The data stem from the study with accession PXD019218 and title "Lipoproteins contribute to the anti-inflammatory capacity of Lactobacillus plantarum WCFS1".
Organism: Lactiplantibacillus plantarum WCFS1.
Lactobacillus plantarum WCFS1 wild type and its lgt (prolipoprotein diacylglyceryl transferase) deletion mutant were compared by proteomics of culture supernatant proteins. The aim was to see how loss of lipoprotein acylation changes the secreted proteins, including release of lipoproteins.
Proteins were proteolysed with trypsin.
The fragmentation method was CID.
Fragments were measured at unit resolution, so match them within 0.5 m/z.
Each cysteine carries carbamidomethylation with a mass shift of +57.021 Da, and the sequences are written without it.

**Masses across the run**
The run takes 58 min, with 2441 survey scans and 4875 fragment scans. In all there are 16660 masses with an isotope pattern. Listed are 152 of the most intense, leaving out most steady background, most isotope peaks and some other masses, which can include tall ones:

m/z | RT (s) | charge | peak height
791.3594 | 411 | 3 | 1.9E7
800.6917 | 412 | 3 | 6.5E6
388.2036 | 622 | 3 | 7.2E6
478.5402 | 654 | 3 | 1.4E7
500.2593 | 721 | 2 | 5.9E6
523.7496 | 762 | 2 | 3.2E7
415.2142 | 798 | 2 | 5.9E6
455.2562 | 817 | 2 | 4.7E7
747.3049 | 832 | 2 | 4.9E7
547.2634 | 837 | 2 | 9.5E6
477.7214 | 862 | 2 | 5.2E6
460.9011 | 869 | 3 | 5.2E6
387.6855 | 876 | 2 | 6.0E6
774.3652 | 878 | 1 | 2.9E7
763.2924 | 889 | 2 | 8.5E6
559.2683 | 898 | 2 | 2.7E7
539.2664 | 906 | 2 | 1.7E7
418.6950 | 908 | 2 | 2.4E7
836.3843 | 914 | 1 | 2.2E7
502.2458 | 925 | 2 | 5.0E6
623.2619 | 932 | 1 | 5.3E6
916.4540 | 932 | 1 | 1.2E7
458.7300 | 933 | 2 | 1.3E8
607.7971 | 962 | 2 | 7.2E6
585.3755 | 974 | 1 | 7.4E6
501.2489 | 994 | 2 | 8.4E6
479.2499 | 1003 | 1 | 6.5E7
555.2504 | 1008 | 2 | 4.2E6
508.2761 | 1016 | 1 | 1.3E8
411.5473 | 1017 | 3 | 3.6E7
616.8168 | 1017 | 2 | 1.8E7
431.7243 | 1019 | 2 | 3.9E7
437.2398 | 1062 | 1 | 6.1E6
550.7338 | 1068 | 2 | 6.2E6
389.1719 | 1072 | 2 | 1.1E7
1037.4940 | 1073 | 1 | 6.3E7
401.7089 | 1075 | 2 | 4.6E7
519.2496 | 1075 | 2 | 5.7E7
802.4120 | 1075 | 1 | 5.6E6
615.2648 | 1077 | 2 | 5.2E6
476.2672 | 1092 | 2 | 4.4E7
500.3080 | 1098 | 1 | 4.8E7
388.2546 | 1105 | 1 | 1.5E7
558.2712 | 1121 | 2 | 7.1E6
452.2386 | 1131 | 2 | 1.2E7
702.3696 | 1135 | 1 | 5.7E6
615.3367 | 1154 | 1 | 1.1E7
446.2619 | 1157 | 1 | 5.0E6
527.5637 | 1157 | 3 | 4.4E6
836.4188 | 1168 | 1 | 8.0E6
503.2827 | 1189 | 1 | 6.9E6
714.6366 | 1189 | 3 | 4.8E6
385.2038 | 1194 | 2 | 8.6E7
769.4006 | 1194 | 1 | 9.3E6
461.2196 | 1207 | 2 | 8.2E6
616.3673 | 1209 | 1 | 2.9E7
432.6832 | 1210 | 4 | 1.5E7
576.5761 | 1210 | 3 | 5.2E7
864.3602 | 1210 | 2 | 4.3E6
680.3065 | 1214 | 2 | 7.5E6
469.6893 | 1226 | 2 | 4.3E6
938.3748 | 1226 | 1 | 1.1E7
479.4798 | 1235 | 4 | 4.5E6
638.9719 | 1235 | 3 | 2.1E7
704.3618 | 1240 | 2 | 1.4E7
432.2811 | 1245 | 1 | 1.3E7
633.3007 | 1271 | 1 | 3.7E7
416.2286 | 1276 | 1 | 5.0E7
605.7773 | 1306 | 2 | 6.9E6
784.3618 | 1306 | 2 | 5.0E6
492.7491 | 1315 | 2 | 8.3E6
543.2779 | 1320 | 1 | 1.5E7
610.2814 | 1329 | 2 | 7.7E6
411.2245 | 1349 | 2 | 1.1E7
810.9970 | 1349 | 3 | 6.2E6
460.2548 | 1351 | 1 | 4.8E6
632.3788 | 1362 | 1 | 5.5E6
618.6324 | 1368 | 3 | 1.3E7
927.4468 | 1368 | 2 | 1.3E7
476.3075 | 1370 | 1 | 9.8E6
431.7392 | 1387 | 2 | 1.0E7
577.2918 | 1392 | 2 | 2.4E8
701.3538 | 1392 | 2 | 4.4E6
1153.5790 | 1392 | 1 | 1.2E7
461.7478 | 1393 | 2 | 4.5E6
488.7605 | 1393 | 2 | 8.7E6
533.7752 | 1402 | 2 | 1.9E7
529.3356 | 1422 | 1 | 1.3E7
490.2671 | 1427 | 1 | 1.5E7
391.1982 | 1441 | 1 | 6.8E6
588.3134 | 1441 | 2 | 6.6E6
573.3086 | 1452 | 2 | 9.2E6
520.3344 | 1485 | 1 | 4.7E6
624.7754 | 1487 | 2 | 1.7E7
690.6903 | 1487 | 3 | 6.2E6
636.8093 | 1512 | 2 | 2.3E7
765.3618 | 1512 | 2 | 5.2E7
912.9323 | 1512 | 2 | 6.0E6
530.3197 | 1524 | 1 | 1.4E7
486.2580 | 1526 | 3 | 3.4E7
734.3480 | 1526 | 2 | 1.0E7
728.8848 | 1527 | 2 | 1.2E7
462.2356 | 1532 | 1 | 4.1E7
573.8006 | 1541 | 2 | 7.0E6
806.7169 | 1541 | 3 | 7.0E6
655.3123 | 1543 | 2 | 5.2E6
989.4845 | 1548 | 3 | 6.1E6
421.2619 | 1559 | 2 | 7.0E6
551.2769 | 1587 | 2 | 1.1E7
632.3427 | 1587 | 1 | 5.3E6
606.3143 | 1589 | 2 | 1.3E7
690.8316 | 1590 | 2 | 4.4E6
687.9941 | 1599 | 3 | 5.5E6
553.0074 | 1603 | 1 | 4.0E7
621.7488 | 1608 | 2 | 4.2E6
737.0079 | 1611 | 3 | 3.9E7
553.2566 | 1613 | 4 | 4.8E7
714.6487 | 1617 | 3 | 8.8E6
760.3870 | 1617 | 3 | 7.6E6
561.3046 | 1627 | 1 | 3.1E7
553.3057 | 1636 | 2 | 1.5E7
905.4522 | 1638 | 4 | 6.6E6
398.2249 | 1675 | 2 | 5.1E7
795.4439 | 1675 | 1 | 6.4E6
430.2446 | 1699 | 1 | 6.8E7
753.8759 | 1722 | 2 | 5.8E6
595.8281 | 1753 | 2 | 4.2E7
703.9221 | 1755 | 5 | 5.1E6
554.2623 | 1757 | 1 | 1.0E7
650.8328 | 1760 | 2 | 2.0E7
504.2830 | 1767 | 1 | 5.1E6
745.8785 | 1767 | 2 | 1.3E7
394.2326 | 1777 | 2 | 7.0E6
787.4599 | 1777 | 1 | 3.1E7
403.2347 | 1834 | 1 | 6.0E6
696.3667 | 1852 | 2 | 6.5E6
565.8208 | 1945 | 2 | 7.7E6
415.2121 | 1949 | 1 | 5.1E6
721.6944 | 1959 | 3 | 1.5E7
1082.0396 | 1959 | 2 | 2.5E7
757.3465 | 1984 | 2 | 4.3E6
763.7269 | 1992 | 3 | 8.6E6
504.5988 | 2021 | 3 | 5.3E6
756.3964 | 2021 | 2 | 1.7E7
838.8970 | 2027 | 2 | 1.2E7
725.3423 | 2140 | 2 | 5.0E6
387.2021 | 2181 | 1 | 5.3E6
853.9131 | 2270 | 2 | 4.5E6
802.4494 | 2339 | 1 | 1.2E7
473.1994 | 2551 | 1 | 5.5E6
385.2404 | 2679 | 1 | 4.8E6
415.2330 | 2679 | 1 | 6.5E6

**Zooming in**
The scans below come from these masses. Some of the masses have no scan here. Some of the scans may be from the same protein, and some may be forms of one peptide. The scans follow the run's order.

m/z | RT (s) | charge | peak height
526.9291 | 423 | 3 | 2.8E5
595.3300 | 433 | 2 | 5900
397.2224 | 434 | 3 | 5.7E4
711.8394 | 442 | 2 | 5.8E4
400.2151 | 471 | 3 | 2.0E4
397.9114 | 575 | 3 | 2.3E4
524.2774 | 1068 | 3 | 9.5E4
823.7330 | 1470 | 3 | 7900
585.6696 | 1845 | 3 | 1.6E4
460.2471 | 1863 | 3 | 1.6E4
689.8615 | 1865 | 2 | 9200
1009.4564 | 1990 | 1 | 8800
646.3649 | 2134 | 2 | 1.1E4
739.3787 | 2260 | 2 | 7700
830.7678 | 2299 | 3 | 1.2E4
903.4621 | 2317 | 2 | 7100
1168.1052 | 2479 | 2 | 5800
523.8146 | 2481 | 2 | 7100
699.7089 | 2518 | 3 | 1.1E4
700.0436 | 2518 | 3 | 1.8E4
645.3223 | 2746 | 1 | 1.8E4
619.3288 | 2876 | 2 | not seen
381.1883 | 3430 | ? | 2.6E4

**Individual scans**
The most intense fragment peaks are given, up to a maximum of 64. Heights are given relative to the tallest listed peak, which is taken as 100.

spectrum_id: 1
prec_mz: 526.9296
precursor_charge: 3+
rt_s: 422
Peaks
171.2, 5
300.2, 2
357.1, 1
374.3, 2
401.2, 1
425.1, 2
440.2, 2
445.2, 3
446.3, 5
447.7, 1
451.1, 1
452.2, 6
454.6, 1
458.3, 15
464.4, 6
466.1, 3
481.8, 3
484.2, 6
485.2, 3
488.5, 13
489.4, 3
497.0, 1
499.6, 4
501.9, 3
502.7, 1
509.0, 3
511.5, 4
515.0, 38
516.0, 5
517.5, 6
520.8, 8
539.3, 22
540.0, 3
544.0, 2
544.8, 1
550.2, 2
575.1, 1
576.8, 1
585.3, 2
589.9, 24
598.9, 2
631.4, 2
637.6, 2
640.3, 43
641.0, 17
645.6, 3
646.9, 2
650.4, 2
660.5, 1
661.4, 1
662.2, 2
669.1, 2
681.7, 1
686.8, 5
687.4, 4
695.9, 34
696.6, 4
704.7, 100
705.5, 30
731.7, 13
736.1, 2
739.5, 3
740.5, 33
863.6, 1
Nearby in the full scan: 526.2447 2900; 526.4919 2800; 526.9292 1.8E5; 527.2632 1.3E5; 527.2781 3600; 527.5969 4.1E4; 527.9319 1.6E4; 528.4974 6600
Assignment: VAETTTSNNATDAKR, very strong
Protein: Cystine ABC transporter, substrate binding protein (lp_3209, F9UTB5)
Peak annotations: 704.7 = y13++, 640.3 = y12++, 695.9 = y13-H2O++, 740.5 = y14++, 589.9 = y11++, 539.3 = y10++, 488.5 = y9++ or y14-NH3+++, 731.7 = y14-H2O++ or y14-NH3++, 484.2 = b5-H2O+, 171.2 = b2+, 445.2 = y8++

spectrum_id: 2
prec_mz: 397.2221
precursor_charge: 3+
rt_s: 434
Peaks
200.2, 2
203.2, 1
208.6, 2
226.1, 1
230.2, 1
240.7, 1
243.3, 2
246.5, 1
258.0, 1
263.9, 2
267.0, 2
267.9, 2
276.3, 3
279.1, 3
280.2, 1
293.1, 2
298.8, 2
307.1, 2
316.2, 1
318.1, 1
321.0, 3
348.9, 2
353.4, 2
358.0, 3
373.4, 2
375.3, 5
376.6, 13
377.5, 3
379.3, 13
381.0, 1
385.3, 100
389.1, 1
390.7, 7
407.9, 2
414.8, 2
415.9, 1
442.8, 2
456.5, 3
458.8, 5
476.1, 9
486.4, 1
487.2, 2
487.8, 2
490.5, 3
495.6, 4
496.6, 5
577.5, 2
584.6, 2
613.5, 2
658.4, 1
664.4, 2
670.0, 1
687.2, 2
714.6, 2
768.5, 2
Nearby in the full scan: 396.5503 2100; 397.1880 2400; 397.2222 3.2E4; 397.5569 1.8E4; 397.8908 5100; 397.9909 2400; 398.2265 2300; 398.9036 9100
Assignment: AKQPTSTTVTR, very strong
Protein: Iron chelatin ABC transporter, substrate binding protein (fhuD, F9USL7)
Peak annotations: 476.1 = y4+, 375.3 = y3+, 358.0 = b7++, 276.3 = y2+, 714.6 = b7+, 577.5 = y5+

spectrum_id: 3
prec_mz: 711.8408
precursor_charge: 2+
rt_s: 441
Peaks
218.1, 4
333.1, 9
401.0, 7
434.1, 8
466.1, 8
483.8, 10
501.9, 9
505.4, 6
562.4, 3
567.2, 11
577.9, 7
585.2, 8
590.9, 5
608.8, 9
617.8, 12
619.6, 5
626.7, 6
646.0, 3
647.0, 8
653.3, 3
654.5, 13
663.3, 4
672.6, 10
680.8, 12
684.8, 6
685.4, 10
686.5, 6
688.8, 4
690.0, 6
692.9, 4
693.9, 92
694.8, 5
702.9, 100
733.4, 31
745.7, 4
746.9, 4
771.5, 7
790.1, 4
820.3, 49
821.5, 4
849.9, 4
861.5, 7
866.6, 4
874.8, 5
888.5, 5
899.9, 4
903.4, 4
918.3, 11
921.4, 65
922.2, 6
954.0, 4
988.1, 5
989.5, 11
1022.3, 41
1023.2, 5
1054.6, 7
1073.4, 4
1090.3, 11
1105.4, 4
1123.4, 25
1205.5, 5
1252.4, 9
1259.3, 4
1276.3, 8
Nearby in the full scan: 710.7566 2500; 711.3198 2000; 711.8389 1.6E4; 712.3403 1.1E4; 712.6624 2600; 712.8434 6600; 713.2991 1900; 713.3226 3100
Assignment: VAETTTSNNATDAK, very strong
Protein: Cystine ABC transporter, substrate binding protein (lp_3209, F9UTB5)
Peak annotations: 702.9 = prec-H2O++, 921.4 = y9+, 820.3 = y8+, 1022.3 = y10+, 733.4 = y7+, 1123.4 = y11+, 617.8 = y12-H2O++, 1090.3 = b11+, 989.5 = b10+, 918.3 = b9+, 1252.4 = y12+, 333.1 = y3+, 434.1 = y4+, 1276.3 = b13+, 585.2 = b6-H2O+, 401.0 = b4+, 626.7 = y12++, 505.4 = y5+, 1205.5 = b12+, 1023.2 = y10+ 13C, 218.1 = y2+, 903.4 = y9-H2O+, 821.5 = y8+ 13C, 1073.4 = b11-NH3+, 1105.4 = y11-H2O+, 562.4 = y11++

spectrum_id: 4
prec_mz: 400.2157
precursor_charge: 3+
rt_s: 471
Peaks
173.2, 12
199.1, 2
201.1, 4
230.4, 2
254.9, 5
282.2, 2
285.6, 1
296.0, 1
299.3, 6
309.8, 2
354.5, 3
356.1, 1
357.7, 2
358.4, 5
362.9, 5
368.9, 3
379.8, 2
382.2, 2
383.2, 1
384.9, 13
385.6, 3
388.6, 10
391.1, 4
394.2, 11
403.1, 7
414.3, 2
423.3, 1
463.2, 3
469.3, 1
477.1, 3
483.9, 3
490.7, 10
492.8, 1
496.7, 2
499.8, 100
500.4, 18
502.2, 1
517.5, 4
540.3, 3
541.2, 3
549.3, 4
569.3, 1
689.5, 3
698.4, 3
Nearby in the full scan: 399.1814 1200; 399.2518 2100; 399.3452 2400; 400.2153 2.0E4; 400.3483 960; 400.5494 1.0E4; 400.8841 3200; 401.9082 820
Assignment: TVTKAETGTYK, moderate
Protein: Lysozyme/muramidase, glycoside hydrolase family 25 (lp_3093, F9USK7), if the peptide is right
Peak annotations: 499.8 = y9++, 384.9 = y7++, 173.2 = a2+, 490.7 = y9-H2O++, 201.1 = b2+, 549.3 = y10++, 698.4 = y6+

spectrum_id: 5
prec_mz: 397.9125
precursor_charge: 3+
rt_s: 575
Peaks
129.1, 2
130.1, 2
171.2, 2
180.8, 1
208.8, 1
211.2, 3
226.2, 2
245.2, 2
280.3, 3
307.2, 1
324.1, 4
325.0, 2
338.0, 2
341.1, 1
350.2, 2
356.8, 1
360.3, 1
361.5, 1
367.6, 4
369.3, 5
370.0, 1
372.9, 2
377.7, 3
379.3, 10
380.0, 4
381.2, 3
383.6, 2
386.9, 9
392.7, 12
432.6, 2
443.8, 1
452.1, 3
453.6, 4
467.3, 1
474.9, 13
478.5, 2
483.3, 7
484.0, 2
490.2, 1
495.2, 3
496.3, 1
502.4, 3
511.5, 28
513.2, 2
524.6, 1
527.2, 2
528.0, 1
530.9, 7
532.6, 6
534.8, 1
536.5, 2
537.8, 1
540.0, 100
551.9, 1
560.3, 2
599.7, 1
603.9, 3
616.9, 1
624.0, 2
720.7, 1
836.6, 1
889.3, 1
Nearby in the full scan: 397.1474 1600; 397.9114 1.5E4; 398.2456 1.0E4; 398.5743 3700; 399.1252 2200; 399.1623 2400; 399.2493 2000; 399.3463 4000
Assignment: IGAIVTKQHPK, strong
Protein: Cystine ABC transporter, substrate binding protein (lp_3209, F9UTB5)
Peak annotations: 540.0 = y10++, 511.5 = y9++, 474.9 = b9++, 530.9 = y10-H2O++, 502.4 = y9-H2O++, 171.2 = b2+, 226.2 = y2-H2O+

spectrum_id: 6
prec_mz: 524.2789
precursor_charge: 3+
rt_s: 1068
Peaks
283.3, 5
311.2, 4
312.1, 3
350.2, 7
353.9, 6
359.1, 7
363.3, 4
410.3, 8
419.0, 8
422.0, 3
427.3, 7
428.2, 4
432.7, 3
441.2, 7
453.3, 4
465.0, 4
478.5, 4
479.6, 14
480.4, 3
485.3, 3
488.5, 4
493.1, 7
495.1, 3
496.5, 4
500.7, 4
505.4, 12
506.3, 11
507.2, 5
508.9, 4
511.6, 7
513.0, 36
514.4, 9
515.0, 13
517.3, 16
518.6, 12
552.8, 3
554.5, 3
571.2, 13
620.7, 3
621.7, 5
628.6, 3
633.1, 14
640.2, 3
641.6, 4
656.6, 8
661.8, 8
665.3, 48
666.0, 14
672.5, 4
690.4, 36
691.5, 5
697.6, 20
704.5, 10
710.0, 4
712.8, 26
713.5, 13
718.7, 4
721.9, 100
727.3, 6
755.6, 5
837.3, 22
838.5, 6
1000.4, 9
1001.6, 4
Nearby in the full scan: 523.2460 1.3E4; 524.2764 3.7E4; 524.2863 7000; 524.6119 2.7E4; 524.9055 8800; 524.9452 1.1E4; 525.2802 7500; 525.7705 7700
Assignment: KLSNKYFGGNVTDK, very strong
Protein: Cystine ABC transporter, substrate binding protein (lp_3209, F9UTB5)
Peak annotations: 721.9 = y13++, 665.3 = y12++, 690.4 = y7+, 712.8 = b13++ or y13-H2O++, 837.3 = y8+, 633.1 = y6+, 571.2 = b5+, 518.6 = prec-H2O+++, 1000.4 = y9+, 441.2 = b7++, 838.5 = y8+ 13C, 621.7 = y11++, 691.5 = y7+ 13C, 500.7 = y9++

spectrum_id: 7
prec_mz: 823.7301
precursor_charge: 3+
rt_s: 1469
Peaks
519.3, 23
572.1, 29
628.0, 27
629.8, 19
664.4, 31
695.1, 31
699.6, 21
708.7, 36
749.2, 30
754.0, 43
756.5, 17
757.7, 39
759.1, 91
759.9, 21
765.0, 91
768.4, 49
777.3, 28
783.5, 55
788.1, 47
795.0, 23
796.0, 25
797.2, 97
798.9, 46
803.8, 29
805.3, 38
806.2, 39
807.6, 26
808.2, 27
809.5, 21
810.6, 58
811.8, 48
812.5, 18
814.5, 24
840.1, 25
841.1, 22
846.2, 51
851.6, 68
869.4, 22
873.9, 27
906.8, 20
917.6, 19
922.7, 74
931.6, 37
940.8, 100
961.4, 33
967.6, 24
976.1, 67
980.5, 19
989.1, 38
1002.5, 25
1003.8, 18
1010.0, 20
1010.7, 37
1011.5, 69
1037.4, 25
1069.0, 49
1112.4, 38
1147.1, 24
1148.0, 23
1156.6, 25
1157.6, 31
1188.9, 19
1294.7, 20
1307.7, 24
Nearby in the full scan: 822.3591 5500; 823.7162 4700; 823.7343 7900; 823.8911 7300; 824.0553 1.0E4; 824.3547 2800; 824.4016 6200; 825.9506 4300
Assignment: SSASDAASTVGTYYKGNTVNYNAK, very strong
Protein: Lysozyme/muramidase, glycoside hydrolase family 25 (lp_3093, F9USK7)
Peak annotations: 940.8 = y17++, 797.2 = y14++, 1011.5 = y19++, 976.1 = y18++, 1069.0 = y20++, 768.4 = y13++, 1112.4 = y21++, 572.1 = b7-H2O+, 519.3 = b6+, 795.0 = y23+++, 809.5 = y7+, 980.5 = y9+

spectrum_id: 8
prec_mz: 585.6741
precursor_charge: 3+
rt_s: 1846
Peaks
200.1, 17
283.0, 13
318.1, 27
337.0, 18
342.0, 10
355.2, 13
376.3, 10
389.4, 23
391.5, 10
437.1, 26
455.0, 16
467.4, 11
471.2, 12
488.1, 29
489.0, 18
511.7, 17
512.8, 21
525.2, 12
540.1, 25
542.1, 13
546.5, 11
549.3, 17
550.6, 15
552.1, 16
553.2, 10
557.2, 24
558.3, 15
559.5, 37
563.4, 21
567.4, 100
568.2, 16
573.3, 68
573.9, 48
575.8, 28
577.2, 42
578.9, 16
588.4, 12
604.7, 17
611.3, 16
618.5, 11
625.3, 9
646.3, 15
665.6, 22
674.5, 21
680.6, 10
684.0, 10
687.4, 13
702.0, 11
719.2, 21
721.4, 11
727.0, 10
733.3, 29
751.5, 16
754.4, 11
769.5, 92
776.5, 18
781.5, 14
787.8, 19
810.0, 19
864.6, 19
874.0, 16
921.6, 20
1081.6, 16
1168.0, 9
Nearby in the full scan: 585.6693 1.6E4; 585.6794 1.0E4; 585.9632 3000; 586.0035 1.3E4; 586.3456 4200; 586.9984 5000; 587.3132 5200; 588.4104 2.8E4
Assignment: AKPDLILIGTSSAVANGK, very strong
Protein: Iron chelatin ABC transporter, substrate binding protein (fhuD, F9USL7)
Peak annotations: 769.5 = y16-H2O++, 559.5 = y12++ or y6+, 488.1 = y5+, 733.3 = y8+, 318.1 = y3+, 389.4 = y4+, 921.6 = b9+, 864.6 = b8+, 776.5 = b16++, 200.1 = b2+, 511.7 = b10++, 751.5 = b7+, 646.3 = y7+, 525.2 = b5+, 546.5 = b11-H2O++, 684.0 = b14++, 376.3 = b7++

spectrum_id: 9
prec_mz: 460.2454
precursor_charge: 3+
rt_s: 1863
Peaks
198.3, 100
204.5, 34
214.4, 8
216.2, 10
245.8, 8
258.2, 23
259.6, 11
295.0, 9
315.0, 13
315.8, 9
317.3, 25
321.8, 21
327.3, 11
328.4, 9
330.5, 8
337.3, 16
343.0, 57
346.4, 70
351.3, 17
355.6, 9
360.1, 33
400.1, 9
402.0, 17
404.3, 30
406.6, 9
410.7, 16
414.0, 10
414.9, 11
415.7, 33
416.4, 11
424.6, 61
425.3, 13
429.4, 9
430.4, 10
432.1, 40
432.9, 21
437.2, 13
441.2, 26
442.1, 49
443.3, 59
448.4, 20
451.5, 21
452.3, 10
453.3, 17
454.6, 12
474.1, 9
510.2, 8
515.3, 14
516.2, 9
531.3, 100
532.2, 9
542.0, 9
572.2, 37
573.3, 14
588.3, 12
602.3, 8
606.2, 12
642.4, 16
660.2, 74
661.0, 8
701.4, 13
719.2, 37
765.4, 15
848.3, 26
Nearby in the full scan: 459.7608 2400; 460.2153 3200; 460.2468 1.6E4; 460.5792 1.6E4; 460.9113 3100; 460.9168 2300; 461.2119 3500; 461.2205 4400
Assignment: DGKLTGFEVDLGK, very strong
Protein: Cystine ABC transporter, substrate binding protein (lp_3209, F9UTB5)
Peak annotations: 531.3 = y5+, 660.2 = y6+, 424.6 = b8++, 432.1 = y4+, 572.2 = b6+, 719.2 = b7+, 360.1 = b7++, 404.3 = y7++, 848.3 = b8+, 317.3 = y3+, 258.2 = b5++, 573.3 = b6+ 13C, 515.3 = b5+, 588.3 = b11++, 532.2 = y5+ 13C, 661.0 = y6+ 13C, 330.5 = y6++

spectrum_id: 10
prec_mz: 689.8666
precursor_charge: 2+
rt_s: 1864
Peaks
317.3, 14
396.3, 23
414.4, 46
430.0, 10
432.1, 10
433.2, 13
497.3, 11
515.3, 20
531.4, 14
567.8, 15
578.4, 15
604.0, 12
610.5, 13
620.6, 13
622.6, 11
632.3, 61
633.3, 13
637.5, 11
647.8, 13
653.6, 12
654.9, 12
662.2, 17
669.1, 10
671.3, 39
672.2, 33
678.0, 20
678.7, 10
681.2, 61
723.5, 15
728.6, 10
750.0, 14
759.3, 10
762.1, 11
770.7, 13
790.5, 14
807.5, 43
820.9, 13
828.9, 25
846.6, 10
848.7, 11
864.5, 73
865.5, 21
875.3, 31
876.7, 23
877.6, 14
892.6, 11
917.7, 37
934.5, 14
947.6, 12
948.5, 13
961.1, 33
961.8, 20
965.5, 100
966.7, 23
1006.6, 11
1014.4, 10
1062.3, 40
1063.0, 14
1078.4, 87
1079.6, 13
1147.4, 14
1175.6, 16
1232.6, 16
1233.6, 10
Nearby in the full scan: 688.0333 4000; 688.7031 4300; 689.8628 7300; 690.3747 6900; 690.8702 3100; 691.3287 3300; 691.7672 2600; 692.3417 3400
Assignment: DGKLTGFEVDLGK, very strong
Protein: Cystine ABC transporter, substrate binding protein (lp_3209, F9UTB5)
Peak annotations: 965.5 = y9+, 1078.4 = y10+, 864.5 = y8+, 681.2 = prec-H2O++, 632.3 = y12++, 414.4 = b4+, 807.5 = y7+, 396.3 = b4-H2O+, 966.7 = y9+ 13C, 865.5 = y8+ 13C, 515.3 = b5+, 1175.6 = b11+, 1232.6 = b12+, 317.3 = y3+, 604.0 = y11++, 497.3 = b5-H2O+, 1233.6 = b12+ 13C

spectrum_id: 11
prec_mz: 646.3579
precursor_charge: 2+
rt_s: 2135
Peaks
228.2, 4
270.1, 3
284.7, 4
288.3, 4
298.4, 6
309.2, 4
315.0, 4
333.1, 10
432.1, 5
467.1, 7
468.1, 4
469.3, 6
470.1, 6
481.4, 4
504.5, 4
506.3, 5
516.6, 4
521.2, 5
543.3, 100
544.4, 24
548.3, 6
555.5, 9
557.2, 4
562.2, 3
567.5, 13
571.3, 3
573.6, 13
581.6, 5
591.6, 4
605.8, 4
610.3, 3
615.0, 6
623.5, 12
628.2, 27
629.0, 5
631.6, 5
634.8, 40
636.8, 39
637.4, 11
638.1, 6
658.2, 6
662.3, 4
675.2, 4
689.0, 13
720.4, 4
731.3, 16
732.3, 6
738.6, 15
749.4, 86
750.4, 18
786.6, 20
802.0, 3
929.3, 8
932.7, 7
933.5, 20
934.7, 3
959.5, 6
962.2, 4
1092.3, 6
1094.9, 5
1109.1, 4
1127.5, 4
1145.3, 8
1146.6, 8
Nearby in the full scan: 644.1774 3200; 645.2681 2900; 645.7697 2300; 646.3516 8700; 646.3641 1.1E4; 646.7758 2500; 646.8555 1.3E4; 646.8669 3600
Assignment: SASLFKDPLWK, very strong
Protein: Iron chelatin ABC transporter, substrate binding protein (fhuD, F9USL7)
Peak annotations: 543.3 = y4+, 749.4 = b7+, 544.4 = y4+ 13C, 786.6 = y6+, 933.5 = y7+, 750.4 = b7+ 13C, 731.3 = b7-H2O+, 567.5 = y9++, 637.4 = prec-H2O++, 333.1 = y2+, 959.5 = b9+, 506.3 = b5+, 1127.5 = b10-H2O+, 934.7 = y7+ 13C

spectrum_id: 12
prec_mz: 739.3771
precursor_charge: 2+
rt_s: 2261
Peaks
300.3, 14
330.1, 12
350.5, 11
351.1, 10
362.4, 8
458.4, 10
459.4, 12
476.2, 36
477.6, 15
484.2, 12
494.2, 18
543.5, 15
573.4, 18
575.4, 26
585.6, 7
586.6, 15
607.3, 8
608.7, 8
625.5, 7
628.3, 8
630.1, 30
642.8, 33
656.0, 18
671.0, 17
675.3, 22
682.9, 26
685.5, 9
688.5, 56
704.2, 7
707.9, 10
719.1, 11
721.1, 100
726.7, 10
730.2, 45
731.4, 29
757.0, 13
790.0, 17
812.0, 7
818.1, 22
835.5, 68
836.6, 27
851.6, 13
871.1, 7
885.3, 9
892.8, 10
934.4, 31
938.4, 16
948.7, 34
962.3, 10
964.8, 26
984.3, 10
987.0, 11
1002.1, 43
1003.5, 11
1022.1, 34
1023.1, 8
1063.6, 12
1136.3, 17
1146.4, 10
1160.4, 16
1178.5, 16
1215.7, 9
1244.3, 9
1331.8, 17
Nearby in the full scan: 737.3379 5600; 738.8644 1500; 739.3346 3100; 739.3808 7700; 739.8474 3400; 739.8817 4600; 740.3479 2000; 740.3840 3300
Assignment: LDADDIFLVNSQK, very strong
Protein: Iron chelatin ABC transporter, substrate binding protein (fhuD, F9USL7)
Peak annotations: 835.5 = y7+, 688.5 = y6+, 730.2 = prec-H2O++, 476.2 = y4+, 948.7 = y8+, 836.6 = y7+ 13C, 682.9 = y12++, 575.4 = y5+, 1331.8 = b12+, 1178.5 = y10+, 300.3 = b3+, 1063.6 = y9+, 885.3 = b8-H2O+, 362.4 = y3+

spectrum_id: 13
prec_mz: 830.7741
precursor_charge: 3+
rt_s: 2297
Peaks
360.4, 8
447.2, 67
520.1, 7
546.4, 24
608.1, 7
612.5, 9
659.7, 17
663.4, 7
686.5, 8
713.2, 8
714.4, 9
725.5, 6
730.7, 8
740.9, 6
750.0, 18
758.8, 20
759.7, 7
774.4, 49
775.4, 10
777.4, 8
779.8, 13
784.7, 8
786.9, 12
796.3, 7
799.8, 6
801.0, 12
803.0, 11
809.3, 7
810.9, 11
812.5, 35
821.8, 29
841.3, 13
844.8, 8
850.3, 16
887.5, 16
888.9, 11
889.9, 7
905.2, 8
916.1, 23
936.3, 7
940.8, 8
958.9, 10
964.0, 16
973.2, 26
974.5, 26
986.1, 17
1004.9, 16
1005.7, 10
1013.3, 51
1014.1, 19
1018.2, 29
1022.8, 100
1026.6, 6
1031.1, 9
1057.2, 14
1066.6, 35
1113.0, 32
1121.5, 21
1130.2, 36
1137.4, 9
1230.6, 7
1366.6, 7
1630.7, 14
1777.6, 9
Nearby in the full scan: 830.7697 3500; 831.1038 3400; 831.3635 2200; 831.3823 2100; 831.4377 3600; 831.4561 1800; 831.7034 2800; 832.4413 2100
Assignment: RLGATITPTDSFQQSIDLVSQGR, very strong
Protein: Cystine ABC transporter, substrate binding protein (lp_3209, F9UTB5)
Peak annotations: 1022.8 = b19++, 447.2 = y4+, 774.4 = y7+, 1130.2 = b21++, 974.5 = y9+, 973.2 = b18++, 546.4 = y5+, 758.8 = b14++, 750.0 = b14-H2O++, 887.5 = y8+, 964.0 = b18-H2O++, 1057.2 = b20-H2O++, 841.3 = y15++, 775.4 = y7+ 13C, 612.5 = b6+, 713.2 = b7+, 360.4 = y3+, 1230.6 = y11+, 1026.6 = b10+

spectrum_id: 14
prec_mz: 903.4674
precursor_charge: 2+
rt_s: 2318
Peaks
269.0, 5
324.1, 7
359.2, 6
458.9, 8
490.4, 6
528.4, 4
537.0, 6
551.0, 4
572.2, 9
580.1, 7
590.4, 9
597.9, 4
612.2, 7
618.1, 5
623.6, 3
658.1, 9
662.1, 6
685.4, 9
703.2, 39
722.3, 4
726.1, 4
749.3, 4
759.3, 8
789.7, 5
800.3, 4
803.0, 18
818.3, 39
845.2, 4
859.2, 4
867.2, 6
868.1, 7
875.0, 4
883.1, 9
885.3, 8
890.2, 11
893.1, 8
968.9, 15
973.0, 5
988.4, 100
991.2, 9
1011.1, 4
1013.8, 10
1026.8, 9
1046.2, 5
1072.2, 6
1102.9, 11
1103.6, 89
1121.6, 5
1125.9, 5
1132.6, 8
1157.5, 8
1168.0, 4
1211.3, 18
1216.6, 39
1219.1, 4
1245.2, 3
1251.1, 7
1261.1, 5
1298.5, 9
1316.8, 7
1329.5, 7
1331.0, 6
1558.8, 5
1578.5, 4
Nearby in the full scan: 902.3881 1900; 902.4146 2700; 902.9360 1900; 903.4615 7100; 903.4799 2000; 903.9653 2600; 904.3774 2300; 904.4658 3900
Assignment: EAYLLLDPDNTALETK, very strong
Protein: Aminopeptidase (pepN, F9UMD4)
Peak annotations: 988.4 = y9+, 1103.6 = y10+, 818.3 = b7+, 1216.6 = y11+, 703.2 = b6+, 590.4 = b5+, 1298.5 = b12-H2O+, 572.2 = b5-H2O+, 685.4 = b6-H2O+, 759.3 = y7-NH3+, 1329.5 = y12+, 1316.8 = b12+, 490.4 = y4+, 359.2 = y3-H2O+, 1558.8 = b14+, 800.3 = b7-H2O+

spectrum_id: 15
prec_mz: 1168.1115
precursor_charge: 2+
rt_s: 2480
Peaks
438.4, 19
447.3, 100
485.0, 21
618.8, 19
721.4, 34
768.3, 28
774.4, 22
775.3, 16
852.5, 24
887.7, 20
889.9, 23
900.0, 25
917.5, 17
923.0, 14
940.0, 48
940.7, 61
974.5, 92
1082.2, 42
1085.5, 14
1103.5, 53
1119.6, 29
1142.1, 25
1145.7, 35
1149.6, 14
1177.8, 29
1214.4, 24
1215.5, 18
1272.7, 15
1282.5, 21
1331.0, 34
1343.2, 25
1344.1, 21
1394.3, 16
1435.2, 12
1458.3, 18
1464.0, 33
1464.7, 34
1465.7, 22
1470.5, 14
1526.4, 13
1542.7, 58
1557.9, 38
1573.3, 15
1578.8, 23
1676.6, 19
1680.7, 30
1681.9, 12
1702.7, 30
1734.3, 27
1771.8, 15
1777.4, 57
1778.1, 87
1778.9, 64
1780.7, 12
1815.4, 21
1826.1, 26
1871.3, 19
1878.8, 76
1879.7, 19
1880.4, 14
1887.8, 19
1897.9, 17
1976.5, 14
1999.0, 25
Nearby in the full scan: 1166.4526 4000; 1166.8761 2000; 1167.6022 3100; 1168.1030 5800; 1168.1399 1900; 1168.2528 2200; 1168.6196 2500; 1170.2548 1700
Assignment: LGATITPTDSFQQSIDLVSQGR at M+1, moderate; LGATITPTDSFQQ[Deamidated]SIDLVSQGR, very weak
Protein: Cystine ABC transporter, substrate binding protein (lp_3209, F9UTB5)
Peak annotations (best match): 447.3 = y4+, 974.5 = y9+, 1778.1 = y16+, 1878.8 = y17+, 1542.7 = b15-H2O+, 940.0 = y17++, 1464.7 = y13+, 1680.7 = y15+, 852.5 = b9-H2O+, 1214.4 = b12-H2O+, 1465.7 = y13+ 13C, 774.4 = y7+, 887.7 = y8+, 1887.8 = b18+, 1879.7 = y17+ 13C, 1771.8 = b17-NH3+, 1085.5 = y10-NH3+, 1681.9 = y15+ 13C

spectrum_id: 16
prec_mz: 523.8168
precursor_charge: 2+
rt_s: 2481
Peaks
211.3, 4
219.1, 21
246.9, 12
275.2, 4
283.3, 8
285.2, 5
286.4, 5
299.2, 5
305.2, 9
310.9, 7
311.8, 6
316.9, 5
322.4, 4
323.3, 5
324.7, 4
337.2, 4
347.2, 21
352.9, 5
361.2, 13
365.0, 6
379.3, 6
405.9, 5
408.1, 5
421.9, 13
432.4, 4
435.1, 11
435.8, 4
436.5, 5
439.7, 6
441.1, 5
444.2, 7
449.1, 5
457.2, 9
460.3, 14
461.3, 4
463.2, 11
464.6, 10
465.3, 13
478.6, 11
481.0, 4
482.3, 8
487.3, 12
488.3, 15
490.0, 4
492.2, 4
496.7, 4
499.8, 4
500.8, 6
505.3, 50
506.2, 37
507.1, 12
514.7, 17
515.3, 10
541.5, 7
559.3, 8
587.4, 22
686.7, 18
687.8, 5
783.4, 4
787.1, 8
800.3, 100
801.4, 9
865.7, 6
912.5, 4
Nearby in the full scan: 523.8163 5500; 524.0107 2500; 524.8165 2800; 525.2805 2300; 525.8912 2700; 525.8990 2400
Assignment: FVNVVDILK, very strong
Protein: Probable phosphoketolase 1 (lp_2659, Q88U67)
Peak annotations: 800.3 = y7+, 587.4 = y5+, 219.1 = a2+, 514.7 = prec-H2O++, 488.3 = y4+, 460.3 = b4+, 361.2 = b3+, 246.9 = b2+, 801.4 = y7+ 13C, 559.3 = b5+, 461.3 = b4+ 13C, 783.4 = y7-NH3+

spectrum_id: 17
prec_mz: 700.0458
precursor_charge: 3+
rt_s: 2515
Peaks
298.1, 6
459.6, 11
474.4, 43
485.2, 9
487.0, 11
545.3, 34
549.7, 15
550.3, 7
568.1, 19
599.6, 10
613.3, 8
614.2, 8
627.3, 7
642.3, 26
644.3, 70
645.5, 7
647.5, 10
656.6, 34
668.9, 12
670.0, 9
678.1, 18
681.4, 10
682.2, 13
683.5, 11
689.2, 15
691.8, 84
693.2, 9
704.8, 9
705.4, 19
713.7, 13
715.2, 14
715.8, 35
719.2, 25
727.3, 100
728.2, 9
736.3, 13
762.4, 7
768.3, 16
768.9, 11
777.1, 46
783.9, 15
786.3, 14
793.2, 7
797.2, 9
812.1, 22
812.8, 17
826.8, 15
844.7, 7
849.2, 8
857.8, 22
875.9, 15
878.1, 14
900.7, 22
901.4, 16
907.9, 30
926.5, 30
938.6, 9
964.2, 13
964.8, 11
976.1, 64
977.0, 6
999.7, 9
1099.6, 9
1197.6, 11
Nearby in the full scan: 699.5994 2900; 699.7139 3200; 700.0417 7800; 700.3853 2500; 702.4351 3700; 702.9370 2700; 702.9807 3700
Assignment: VALVEDERDAVNAAVAEVVK at M+1, very strong
Protein: Aminopeptidase (pepN, F9UMD4)
Peak annotations: 691.8 = b13++, 644.3 = y6+, 976.1 = b19++, 777.1 = b15++, 474.4 = y4+, 715.8 = y7+, 545.3 = y5+, 656.6 = b12++, 907.9 = y17++, 926.5 = b18++, 900.7 = y9+, 812.8 = b16++, 549.7 = b10++, 786.3 = y8+, 736.3 = y14++, 964.2 = y18++, 1197.6 = b11+, 647.5 = b12-H2O++, 999.7 = y10+ or y19++, 849.2 = y16-H2O++, 645.5 = y6+ 13C, 627.3 = b6+, 793.2 = y15++

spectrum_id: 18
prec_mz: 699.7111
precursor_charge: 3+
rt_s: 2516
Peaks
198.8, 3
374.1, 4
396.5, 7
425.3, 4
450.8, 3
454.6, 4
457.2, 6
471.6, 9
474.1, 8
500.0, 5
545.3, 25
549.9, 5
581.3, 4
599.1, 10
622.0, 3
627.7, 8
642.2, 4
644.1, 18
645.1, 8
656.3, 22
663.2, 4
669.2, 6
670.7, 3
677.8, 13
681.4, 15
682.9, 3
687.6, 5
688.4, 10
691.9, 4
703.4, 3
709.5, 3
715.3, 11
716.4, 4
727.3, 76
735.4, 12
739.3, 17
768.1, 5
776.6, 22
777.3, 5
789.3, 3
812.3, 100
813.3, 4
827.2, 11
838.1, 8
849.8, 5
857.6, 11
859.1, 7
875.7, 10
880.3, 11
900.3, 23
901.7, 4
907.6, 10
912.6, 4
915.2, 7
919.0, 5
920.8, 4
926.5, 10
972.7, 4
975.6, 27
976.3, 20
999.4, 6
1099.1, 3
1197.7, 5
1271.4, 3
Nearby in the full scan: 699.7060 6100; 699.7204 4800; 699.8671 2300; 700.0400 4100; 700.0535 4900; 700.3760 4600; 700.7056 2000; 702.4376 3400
Assignment: VALVEDERDAVNAAVAEVVK, very strong
Protein: Aminopeptidase (pepN, F9UMD4)
Peak annotations: 812.3 = b16++, 727.3 = b14++, 975.6 = b19++, 545.3 = y5+, 900.3 = y9+, 776.6 = b15++, 656.3 = b12++, 644.1 = y6+, 715.3 = y7+, 857.6 = y16++, 907.6 = y17++, 926.5 = b18++, 599.1 = b11++ or a6+, 645.1 = y6+ 13C, 474.1 = y4+, 716.4 = y7+ 13C, 691.9 = b13++, 450.8 = y9++

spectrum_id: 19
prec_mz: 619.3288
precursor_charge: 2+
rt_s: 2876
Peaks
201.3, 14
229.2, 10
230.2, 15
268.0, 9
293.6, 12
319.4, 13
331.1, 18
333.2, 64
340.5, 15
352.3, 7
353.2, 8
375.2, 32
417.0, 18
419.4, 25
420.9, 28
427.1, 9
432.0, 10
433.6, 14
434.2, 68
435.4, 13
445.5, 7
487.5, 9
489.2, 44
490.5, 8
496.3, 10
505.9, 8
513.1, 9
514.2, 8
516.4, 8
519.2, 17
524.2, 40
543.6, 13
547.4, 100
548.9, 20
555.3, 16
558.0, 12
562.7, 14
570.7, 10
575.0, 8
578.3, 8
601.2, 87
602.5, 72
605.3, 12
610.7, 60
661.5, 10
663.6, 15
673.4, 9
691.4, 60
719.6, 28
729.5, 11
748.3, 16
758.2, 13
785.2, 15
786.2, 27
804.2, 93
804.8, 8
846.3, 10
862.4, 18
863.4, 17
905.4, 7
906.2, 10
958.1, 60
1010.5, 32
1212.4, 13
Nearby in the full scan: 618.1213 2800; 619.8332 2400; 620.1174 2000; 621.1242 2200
Assignment: DLFDSLLTASR, moderate
Protein: Aminopeptidase (pepN, F9UMD4), if the peptide is right
Peak annotations: 547.4 = y5+, 804.2 = b7+, 434.2 = y4+, 333.2 = y3+, 610.7 = prec-H2O++, 691.4 = b6+, 862.4 = y8+, 201.3 = a2+, 435.4 = y4+ 13C, 432.0 = y8++, 229.2 = b2+, 673.4 = b6-H2O+, 578.3 = b5+, 905.4 = b8+

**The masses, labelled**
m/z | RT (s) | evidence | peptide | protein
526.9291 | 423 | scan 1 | VAETTTSNNATDAKR | Cystine ABC transporter, substrate binding protein (F9UTB5)
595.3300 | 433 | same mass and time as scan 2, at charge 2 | AKQPTSTTVTR | fhuD
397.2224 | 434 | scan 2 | AKQPTSTTVTR | fhuD
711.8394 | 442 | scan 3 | VAETTTSNNATDAK | Cystine ABC transporter, substrate binding protein (F9UTB5)
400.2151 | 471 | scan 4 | TVTKAETGTYK (uncertain) | Lysozyme/muramidase, glycoside hydrolase family 25 (F9USK7), if the peptide is right
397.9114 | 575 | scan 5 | IGAIVTKQHPK | Cystine ABC transporter, substrate binding protein (F9UTB5)
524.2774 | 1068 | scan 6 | KLSNKYFGGNVTDK | Cystine ABC transporter, substrate binding protein (F9UTB5)
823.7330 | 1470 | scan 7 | SSASDAASTVGTYYKGNTVNYNAK | Lysozyme/muramidase, glycoside hydrolase family 25 (F9USK7)
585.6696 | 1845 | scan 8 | AKPDLILIGTSSAVANGK | fhuD
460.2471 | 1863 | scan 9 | DGKLTGFEVDLGK | Cystine ABC transporter, substrate binding protein (F9UTB5)
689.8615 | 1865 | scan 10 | DGKLTGFEVDLGK | Cystine ABC transporter, substrate binding protein (F9UTB5)
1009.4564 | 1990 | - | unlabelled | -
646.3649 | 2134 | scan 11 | SASLFKDPLWK | fhuD
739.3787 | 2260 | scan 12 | LDADDIFLVNSQK | fhuD
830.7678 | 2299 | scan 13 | RLGATITPTDSFQQSIDLVSQGR | Cystine ABC transporter, substrate binding protein (F9UTB5)
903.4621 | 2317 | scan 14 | EAYLLLDPDNTALETK | pepN
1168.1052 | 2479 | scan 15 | LGATITPTDSFQQSIDLVSQGR at M+1 (uncertain) | Cystine ABC transporter, substrate binding protein (F9UTB5)
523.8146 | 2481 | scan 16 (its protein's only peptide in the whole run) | FVNVVDILK | lp_2659 (rests on one peptide)
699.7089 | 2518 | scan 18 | VALVEDERDAVNAAVAEVVK | pepN
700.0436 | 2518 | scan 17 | VALVEDERDAVNAAVAEVVK at M+1 | pepN
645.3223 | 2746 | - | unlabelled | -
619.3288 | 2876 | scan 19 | DLFDSLLTASR (uncertain) | pepN, if the peptide is right
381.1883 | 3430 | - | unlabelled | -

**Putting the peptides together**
- Scans 1, 3, 5, 6, 9, 10, 13 and 15: 7 peptides of Cystine ABC transporter, substrate binding protein (lp_3209, F9UTB5). These scans cover residues 61-73, 151-187, 224-234 and 254-267 of its 267 residues.
- Scans 2, 8, 11 and 12: 4 peptides of Iron chelatin ABC transporter, substrate binding protein (fhuD, F9USL7). These scans cover residues 27-37, 108-125 and 246-269 of its 309 residues.
- Scans 14, 17 and 18: 2 peptides of Aminopeptidase (pepN, F9UMD4). These scans cover residues 265-280 and 825-844 of its 844 residues. Scan 19 may belong here too.